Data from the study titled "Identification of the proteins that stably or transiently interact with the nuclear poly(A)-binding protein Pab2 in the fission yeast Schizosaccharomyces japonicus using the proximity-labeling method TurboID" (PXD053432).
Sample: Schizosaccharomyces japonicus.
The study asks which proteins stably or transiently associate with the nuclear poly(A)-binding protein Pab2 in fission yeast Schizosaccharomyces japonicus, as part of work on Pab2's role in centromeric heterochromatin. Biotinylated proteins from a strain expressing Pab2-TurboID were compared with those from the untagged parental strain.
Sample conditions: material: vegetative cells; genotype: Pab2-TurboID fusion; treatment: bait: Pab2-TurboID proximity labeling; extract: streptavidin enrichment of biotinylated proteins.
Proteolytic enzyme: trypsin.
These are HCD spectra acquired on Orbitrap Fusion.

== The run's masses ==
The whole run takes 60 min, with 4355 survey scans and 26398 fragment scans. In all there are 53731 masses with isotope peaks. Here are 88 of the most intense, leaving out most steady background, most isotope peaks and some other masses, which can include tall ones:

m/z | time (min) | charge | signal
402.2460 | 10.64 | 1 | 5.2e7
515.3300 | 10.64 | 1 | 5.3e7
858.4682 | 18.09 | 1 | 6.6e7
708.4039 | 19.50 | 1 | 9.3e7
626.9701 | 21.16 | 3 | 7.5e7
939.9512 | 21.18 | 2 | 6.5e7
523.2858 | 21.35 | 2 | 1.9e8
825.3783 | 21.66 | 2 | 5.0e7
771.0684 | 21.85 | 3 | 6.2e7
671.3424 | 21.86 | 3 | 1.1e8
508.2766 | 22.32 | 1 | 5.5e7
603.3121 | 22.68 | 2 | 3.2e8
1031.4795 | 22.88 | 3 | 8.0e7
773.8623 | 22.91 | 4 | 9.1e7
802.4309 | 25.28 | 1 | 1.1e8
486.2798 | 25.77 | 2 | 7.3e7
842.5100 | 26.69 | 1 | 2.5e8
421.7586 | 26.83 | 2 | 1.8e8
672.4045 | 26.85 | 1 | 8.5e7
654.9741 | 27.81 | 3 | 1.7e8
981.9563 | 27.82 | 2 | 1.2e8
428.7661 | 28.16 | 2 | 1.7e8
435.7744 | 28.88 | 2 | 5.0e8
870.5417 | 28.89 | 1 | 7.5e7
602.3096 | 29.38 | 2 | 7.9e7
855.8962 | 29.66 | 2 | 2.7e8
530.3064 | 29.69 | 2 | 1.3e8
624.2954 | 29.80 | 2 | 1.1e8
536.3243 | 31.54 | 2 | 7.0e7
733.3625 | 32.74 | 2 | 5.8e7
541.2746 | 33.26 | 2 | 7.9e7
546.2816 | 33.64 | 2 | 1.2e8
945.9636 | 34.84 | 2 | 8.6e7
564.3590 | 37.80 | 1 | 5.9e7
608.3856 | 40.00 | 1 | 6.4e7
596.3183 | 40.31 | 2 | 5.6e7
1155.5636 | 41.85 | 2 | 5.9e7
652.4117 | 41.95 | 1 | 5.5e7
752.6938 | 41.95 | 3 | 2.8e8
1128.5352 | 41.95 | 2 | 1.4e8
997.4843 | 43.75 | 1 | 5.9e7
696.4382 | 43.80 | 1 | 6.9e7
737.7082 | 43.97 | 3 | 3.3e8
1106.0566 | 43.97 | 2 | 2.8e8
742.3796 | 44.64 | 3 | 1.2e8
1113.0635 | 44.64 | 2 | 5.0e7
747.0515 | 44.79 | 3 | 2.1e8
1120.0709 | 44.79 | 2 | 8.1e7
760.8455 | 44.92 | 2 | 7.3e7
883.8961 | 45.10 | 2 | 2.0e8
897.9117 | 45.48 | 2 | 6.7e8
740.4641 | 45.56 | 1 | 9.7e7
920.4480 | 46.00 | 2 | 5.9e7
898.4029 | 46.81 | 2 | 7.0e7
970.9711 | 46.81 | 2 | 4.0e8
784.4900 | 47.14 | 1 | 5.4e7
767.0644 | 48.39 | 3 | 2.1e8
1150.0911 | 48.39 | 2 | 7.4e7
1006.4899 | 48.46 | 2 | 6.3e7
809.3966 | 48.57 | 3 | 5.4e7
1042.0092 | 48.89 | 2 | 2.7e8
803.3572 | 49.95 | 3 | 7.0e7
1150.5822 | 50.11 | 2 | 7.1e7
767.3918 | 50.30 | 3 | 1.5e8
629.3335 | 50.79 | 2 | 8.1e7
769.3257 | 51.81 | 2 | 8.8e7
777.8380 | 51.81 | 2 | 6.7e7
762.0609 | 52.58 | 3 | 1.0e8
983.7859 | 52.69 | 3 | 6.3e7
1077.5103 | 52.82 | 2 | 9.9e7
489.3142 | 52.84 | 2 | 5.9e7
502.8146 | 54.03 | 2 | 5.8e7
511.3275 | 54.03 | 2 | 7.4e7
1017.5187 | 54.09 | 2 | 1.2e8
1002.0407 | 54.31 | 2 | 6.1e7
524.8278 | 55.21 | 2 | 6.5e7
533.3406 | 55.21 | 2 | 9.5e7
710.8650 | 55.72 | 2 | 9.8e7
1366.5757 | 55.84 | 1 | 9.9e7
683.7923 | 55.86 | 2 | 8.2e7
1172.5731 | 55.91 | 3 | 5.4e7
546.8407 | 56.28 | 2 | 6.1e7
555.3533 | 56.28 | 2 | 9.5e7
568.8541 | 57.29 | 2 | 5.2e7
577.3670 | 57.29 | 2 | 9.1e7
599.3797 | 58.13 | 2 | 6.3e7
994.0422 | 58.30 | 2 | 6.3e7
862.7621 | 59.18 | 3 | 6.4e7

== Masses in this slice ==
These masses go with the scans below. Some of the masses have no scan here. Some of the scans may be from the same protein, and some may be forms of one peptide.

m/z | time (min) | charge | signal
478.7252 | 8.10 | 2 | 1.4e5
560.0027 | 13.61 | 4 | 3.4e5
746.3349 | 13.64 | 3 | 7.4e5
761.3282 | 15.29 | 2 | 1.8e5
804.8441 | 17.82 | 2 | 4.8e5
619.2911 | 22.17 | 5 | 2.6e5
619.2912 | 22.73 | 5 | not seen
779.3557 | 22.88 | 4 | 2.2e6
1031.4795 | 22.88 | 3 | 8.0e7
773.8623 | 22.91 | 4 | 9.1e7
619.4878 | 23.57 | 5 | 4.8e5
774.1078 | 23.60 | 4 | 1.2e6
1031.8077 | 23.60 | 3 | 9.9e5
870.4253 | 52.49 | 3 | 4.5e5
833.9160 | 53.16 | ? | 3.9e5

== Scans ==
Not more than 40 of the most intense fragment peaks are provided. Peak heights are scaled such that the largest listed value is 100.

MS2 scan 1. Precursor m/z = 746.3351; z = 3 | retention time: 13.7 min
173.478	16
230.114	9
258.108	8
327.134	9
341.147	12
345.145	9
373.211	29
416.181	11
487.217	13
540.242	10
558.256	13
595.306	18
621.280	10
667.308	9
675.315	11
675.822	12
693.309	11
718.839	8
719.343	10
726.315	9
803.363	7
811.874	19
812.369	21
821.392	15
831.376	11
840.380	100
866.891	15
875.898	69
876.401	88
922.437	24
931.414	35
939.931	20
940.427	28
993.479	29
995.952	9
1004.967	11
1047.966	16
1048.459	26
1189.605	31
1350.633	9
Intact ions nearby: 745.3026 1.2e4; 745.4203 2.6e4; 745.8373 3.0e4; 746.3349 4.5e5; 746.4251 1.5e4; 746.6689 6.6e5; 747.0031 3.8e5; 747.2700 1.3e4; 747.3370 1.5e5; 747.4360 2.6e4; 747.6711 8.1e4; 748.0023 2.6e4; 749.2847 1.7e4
Fragment ions: 373.211 is y_3 | 821.392 is y_7 | 922.437 is y_8 | 993.479 is y_9 | 1189.605 is y_11 | 595.306 is y_11(2+) | 675.315 is y_12(2+) | 718.839 is y_13(2+) | 811.874 is y_15(2+) | 840.380 is y_16(2+) | 875.898 is y_17(2+) | 939.931 is y_18(2+) | 1047.966 is y_20(2+) | 230.114 is b_3 | 487.217 is b_5 | 558.256 is b_6 | 803.363 is y_15-17(2+) | 831.376 is y_16-18(2+) | 866.891 is y_17-18(2+) | 931.414 is y_18-17(2+) | 995.952 is y_19-17(2+) | 341.147 is b_4-18 | 540.242 is b_6-18 | 726.315 is b_8-18 | 258.108 is int EQ | 327.134 is int SEQ-18 | 345.145 is int SEQ | 416.181 is int ASEQ | 675.822 is y_12(2+) M+1 | 719.343 is y_13(2+) M+1 | 812.369 is y_15(2+) M+1 | 876.401 is y_17(2+) M+1 | 940.427 is y_18(2+) M+1 | 1048.459 is y_20(2+) M+1
Best hit: AASEQAGEGSC[+57.0215]PVATSSHHPEK
P(correct): 99%
Alternative assignments: none found

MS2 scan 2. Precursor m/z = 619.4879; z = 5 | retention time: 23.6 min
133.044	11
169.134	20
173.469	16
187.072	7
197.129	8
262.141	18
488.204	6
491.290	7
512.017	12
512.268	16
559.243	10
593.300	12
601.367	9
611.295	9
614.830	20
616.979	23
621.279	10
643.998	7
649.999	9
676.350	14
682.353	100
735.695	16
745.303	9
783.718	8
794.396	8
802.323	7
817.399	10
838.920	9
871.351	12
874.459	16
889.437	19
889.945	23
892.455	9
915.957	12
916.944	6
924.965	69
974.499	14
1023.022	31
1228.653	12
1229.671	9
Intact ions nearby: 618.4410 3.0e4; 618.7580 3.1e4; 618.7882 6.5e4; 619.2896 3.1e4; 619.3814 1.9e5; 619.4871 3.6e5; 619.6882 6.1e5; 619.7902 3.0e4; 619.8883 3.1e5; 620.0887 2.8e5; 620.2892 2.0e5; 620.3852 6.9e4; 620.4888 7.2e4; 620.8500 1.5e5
Fragment ions: 262.141 is y_2 | 676.350 is y_6 | 874.459 is y_8 | 1228.653 is y_11 | 614.830 is y_11(2+) | 838.920 is y_15(2+) | 889.437 is y_16(2+) | 593.300 is y_16(3+) | 924.965 is y_17(2+) | 616.979 is y_17(3+) | 974.499 is y_18(2+) | 649.999 is y_18(3+) | 1023.022 is y_19(2+) | 682.353 is y_19(3+) | 735.695 is y_20(3+) | 783.718 is y_22(3+) | 488.204 is b_5 | 559.243 is b_6 | 745.303 is b_8 | 802.323 is b_9 | 915.957 is y_17-18(2+) | 871.351 is b_10-18 | 169.134 is int PV-28 | 187.072 is int GE | 197.129 is int PV | 133.044 is imm C(cam) | 889.945 is y_16(2+) M+1
Best hit: AASEQ[+0.9840]AGEGSC[+57.0215]PVATSSHHPEKPTSVLDDK
P(correct): 85%
Alternative assignments: none found

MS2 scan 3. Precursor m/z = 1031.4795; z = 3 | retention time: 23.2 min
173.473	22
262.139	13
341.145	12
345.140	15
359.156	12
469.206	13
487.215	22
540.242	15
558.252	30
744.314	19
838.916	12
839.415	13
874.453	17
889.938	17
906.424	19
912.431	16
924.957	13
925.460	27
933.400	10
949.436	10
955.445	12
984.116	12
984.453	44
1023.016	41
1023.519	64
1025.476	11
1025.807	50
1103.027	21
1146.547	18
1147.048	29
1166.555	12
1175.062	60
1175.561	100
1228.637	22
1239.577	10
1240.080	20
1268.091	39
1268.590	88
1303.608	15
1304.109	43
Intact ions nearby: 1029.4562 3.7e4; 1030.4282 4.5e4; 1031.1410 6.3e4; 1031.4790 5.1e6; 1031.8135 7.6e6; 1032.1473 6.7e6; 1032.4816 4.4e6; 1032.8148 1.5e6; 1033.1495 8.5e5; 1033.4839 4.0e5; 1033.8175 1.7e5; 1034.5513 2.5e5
Compared with scan 2, the neutral mass is about 0.99 Da lighter. Recurring here: that scan's y_2, y_8, y_11, y_15(2+), y_17(2+) and y_19(2+). Shifted by that mass: scan 2's b_5 to 487.215, b_6 to 558.252, b_8 to 744.314.
Fragment ions: 262.139 is y_2 | 874.453 is y_8 | 1228.637 is y_11 | 838.916 is y_15(2+) | 924.957 is y_17(2+) | 1023.016 is y_19(2+) | 1103.027 is y_20(2+) | 1146.547 is y_21(2+) | 1175.062 is y_22(2+) | 1239.577 is y_23(2+) | 1268.091 is y_24(2+) | 1303.608 is y_25(2+) | 984.116 is y_28(3+) | 359.156 is b_4 | 487.215 is b_5 | 558.252 is b_6 | 744.314 is b_8 | 1166.555 is y_22-17(2+) | 341.145 is b_4-18 | 469.206 is b_5-18 | 540.242 is b_6-18 | 1025.476 is precursor-18(3+) | 1025.807 is precursor-17(3+) | 345.140 is int SEQ | 839.415 is y_15(2+) M+1 | 925.460 is y_17(2+) M+1 | 1023.519 is y_19(2+) M+1 | 1147.048 is y_21(2+) M+1 | 1175.561 is y_22(2+) M+1 | 1240.080 is y_23(2+) M+1 | 1268.590 is y_24(2+) M+1 | 1304.109 is y_25(2+) M+1
Best hit: AASEQAGEGSC[+57.0215]PVATSSHHPEKPTSVLDDK
P(correct): 90%
Alternative assignments: none found

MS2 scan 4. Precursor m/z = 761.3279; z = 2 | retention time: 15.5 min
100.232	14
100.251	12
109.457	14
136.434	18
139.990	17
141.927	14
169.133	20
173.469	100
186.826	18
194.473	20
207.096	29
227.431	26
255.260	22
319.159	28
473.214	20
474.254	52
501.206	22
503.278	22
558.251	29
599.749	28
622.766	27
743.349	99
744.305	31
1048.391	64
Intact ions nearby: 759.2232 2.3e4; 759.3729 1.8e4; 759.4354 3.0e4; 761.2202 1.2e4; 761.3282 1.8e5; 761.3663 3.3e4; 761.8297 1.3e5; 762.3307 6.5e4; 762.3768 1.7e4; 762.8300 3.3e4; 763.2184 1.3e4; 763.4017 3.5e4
Relative to scan 1, this peptide measures about 715.34 Da lighter. Recurring here: that scan's b_6. Shifted by that mass: scan 1's y_8 to 207.096 (y_2 here), y_11 to 474.254 (y_5 here).
Fragment ions: 207.096 is y_2 | 474.254 is y_5 | 558.251 is b_6 | 744.305 is b_8 | 1048.391 is b_11
Best hit: AASEQAGEGSC[+57.0215]PVATS
P(correct): 90%
Alternative assignments: none found

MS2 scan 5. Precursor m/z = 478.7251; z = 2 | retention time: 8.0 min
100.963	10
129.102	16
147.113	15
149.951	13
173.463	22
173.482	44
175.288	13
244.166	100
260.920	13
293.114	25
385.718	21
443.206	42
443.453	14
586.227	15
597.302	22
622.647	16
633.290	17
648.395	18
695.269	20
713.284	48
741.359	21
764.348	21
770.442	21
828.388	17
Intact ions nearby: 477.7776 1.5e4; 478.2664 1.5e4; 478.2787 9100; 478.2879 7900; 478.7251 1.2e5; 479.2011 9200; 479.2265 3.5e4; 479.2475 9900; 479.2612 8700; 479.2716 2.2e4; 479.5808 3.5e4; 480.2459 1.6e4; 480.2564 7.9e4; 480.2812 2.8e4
Fragment ions: 147.113 is y_1 | 244.166 is y_2 | 597.302 is y_5 | 741.359 is y_7 | 828.388 is y_8 | 443.206 is y_9(2+) | 713.284 is b_8 | 129.102 is y_1-18 | 695.269 is b_8-18
Best hit: AGSGSHSEPK
P(correct): 99%
Alternative assignments: none found

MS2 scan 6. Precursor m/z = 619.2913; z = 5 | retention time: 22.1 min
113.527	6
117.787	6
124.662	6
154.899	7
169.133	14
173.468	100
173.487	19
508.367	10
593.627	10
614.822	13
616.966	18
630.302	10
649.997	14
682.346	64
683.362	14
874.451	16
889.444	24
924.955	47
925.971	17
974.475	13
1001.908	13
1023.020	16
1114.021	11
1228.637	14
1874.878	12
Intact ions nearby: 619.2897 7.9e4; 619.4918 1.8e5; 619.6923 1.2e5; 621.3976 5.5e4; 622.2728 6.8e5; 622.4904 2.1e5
Same neutral mass as scan 3, in a different charge state. Recurring here: scan 3's y_8, y_11, y_17(2+) and y_19(2+).
Fragment ions: 874.451 is y_8 | 1228.637 is y_11 | 614.822 is y_11(2+) | 683.362 is y_12(2+) | 889.444 is y_16(2+) | 924.955 is y_17(2+) | 616.966 is y_17(3+) | 649.997 is y_18(3+) | 1023.020 is y_19(2+) | 682.346 is y_19(3+)
Best hit: AASEQAGEGSC[+57.0215]PVATSSHHPEKPTSVLDDK
P(correct): 60%
Alternative assignments: none found

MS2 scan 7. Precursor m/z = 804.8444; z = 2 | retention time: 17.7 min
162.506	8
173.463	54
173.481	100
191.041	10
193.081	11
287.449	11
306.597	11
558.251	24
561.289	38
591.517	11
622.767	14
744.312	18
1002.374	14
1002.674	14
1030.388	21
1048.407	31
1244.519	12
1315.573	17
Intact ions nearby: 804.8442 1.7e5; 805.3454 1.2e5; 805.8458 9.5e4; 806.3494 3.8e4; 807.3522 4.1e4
Relative to scan 4, this peptide measures about 87.03 Da heavier. Shared peaks include that scan's b_6, b_8 and b_11. Shifted by that mass: that scan's y_5 to 561.289 (y_6 here).
Fragment ions: 193.081 is y_2 | 561.289 is y_6 | 558.251 is b_6 | 744.312 is b_8 | 1048.407 is b_11 | 1244.519 is b_13 | 1315.573 is b_14 | 1030.388 is b_11-18
Best hit: AASEQAGEGSC[+57.0215]PVATSS
P(correct): 90%
Alternative assignments: none found

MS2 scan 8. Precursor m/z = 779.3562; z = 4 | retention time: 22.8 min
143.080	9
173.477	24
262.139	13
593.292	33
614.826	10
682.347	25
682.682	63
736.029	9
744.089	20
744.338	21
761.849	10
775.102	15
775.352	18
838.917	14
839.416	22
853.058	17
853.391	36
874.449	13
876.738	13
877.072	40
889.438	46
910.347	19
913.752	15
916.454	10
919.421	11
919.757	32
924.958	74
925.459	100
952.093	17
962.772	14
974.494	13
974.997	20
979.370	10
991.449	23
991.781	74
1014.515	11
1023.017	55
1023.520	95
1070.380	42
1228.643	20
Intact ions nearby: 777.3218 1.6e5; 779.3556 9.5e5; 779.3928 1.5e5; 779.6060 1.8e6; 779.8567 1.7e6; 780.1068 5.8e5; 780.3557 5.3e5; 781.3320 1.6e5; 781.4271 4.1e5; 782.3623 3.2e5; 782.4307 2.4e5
Fragment ions: 262.139 is y_2 | 874.449 is y_8 | 1228.643 is y_11 | 614.826 is y_11(2+) | 838.917 is y_15(2+) | 889.438 is y_16(2+) | 593.292 is y_16(3+) | 924.958 is y_17(2+) | 974.494 is y_18(2+) | 1023.017 is y_19(2+) | 682.347 is y_19(3+) | 853.058 is y_24(3+) | 876.738 is y_25(3+) | 919.421 is y_26(3+) | 991.449 is y_28(3+) | 143.080 is b_2 | 910.347 is b_10 | 1070.380 is b_11 | 916.454 is y_17-17(2+) | 1014.515 is y_19-17(2+) | 775.102 is precursor-17(4+) | 775.352 is precursor-17(4+) M+1 | 839.416 is y_15(2+) M+1 | 853.391 is y_24(3+) M+1 | 919.757 is y_26(3+) M+1 | 925.459 is y_17(2+) M+1 | 974.997 is y_18(2+) M+1 | 991.781 is y_28(3+) M+1 | 1023.520 is y_19(2+) M+1
Best hit: AASEQAGEGSC[+57.0215]PVATSSHHPEKPTSVLDDK with a sodium ion in place of a proton (+21.982 Da) (unlocalised)
P(correct): 40%
Alternative assignments: none found

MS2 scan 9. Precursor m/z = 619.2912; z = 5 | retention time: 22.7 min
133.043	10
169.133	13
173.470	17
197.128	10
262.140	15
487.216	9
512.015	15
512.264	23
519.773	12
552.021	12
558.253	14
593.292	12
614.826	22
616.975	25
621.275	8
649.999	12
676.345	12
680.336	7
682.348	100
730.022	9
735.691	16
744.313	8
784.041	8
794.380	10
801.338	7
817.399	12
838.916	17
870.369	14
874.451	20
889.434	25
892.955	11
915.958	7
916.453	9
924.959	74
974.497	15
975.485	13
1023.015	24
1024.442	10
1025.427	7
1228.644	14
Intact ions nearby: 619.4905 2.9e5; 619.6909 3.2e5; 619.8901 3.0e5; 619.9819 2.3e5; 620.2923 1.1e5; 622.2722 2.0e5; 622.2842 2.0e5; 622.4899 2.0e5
The same neutral mass as scan 3, in a different charge state and at about the same time. Recurring here: that scan's b_6, b_8, y_2, y_8, y_11, y_15(2+), y_17(2+) and y_19(2+).
Fragment ions: 262.140 is y_2 | 676.345 is y_6 | 874.451 is y_8 | 1228.644 is y_11 | 614.826 is y_11(2+) | 838.916 is y_15(2+) | 889.434 is y_16(2+) | 593.292 is y_16(3+) | 924.959 is y_17(2+) | 616.975 is y_17(3+) | 974.497 is y_18(2+) | 649.999 is y_18(3+) | 1023.015 is y_19(2+) | 682.348 is y_19(3+) | 735.691 is y_20(3+) | 487.216 is b_5 | 558.253 is b_6 | 744.313 is b_8 | 801.338 is b_9 | 915.958 is y_17-18(2+) | 916.453 is y_17-17(2+) | 870.369 is b_10-18 | 169.133 is int PV-28 | 197.128 is int PV | 133.043 is imm C(cam)
Best hit: AASEQAGEGSC[+57.0215]PVATSSHHPEKPTSVLDDK
P(correct): 90%
Alternative assignments: none found

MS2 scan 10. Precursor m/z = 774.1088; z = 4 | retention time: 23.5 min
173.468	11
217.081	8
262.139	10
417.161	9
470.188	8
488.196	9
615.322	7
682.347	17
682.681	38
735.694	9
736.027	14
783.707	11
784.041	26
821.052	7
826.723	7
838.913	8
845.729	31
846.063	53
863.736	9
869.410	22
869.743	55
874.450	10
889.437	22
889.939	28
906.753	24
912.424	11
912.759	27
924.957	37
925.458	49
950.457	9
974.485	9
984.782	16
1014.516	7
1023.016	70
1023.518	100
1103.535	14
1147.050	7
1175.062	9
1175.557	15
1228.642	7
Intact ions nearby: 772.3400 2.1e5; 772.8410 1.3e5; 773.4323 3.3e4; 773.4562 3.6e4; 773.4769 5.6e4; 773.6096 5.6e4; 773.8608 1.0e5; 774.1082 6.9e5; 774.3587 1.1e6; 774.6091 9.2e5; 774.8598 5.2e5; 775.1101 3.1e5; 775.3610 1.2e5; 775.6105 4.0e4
Same neutral mass as scan 2, in a different charge state and at about the same time. Shared peaks include scan 2's y_15(2+), y_16(2+), y_17(2+), y_18(2+), y_19(2+), y_19(3+), y_20(3+) and y_22(3+).
Fragment ions: 262.139 is y_2 | 874.450 is y_8 | 1228.642 is y_11 | 838.913 is y_15(2+) | 889.437 is y_16(2+) | 924.957 is y_17(2+) | 974.485 is y_18(2+) | 1023.016 is y_19(2+) | 682.347 is y_19(3+) | 735.694 is y_20(3+) | 1175.062 is y_22(2+) | 783.707 is y_22(3+) | 826.723 is y_23(3+) | 845.729 is y_24(3+) | 869.410 is y_25(3+) | 912.424 is y_26(3+) | 488.196 is b_5 | 470.188 is b_5-18 | 417.161 is int ASEQ[+0.9840] | 682.681 is y_19(3+) M+1 | 736.027 is y_20(3+) M+1 | 784.041 is y_22(3+) M+1 | 846.063 is y_24(3+) M+1 | 869.743 is y_25(3+) M+1 | 889.939 is y_16(2+) M+1 | 912.759 is y_26(3+) M+1 | 925.458 is y_17(2+) M+1 | 1023.518 is y_19(2+) M+1 | 1175.557 is y_22(2+) M+1
Best hit: AASEQ[+0.9840]AGEGSC[+57.0215]PVATSSHHPEKPTSVLDDK
P(correct): 80%
Alternative assignments: AASEQAGEGSC[+57.0215]PVATSSHHPEKPTSVLDDK via the M+1 peak, probability 5%
The 1 Da shift has two readings: isotope or deamidation.

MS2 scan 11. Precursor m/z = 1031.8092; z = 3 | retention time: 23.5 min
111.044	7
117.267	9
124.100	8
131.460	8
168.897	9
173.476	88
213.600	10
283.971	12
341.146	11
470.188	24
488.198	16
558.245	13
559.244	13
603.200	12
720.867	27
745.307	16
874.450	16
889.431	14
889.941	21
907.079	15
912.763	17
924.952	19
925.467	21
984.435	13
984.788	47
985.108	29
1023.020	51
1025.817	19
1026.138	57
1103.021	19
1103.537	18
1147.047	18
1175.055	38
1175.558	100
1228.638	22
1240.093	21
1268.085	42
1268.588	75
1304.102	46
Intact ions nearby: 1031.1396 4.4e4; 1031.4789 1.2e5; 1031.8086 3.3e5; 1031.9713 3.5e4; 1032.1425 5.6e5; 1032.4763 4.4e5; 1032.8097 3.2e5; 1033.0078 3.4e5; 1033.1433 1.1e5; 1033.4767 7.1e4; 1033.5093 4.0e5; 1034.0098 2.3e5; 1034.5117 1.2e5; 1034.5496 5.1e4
Same neutral mass as scan 2, at another charge and at about the same time. Shared peaks include scan 2's b_5, b_6, b_8, y_8, y_11, y_16(2+), y_17(2+) and y_19(2+).
Fragment ions: 874.450 is y_8 | 1228.638 is y_11 | 889.431 is y_16(2+) | 924.952 is y_17(2+) | 1023.020 is y_19(2+) | 1103.021 is y_20(2+) | 1175.055 is y_22(2+) | 1268.085 is y_24(2+) | 488.198 is b_5 | 559.244 is b_6 | 745.307 is b_8 | 341.146 is b_4-18 | 470.188 is b_5-18 | 1025.817 is precursor-18(3+) | 1026.138 is precursor-17(3+) | 1175.558 is y_22(2+) M+1 | 1268.588 is y_24(2+) M+1
Best hit: AASEQ[+0.9840]AGEGSC[+57.0215]PVATSSHHPEKPTSVLDDK
P(correct): 85%
Alternative assignments: none found

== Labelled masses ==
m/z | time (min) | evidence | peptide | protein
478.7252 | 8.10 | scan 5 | AGSGSHSEPK | rtn1
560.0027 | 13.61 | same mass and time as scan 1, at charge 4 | AASEQAGEGSC[+57.0215]PVATSSHHPEK | rtn1
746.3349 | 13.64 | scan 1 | AASEQAGEGSC[+57.0215]PVATSSHHPEK | rtn1
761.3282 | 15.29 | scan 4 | AASEQAGEGSC[+57.0215]PVATS | rtn1
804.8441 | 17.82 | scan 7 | AASEQAGEGSC[+57.0215]PVATSS | rtn1
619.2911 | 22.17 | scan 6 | AASEQAGEGSC[+57.0215]PVATSSHHPEKPTSVLDDK (uncertain) | rtn1, if the peptide is right
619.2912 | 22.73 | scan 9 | AASEQAGEGSC[+57.0215]PVATSSHHPEKPTSVLDDK | rtn1
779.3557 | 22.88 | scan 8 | AASEQAGEGSC[+57.0215]PVATSSHHPEKPTSVLDDK, carrying a sodium ion in place of a proton (+21.982 Da) at an undetermined site (only a guess) | rtn1, if the peptide is right
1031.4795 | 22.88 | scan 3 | AASEQAGEGSC[+57.0215]PVATSSHHPEKPTSVLDDK | rtn1
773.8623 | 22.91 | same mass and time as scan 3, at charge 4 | AASEQAGEGSC[+57.0215]PVATSSHHPEKPTSVLDDK | rtn1
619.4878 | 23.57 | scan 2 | AASEQ[+0.9840]AGEGSC[+57.0215]PVATSSHHPEKPTSVLDDK | rtn1
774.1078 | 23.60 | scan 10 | AASEQ[+0.9840]AGEGSC[+57.0215]PVATSSHHPEKPTSVLDDK (uncertain) | rtn1
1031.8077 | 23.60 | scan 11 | AASEQ[+0.9840]AGEGSC[+57.0215]PVATSSHHPEKPTSVLDDK | rtn1
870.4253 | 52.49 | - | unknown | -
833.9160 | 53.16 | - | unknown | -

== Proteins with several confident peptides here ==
- Scans 1, 2, 3, 4, 5, 7, 9, 10 and 11: 5 peptides of Reticulon-like protein (rtn1, B6JZ25). These scans cover residues 69-108 of its 425 residues. Scans 6 and 8 may belong here too.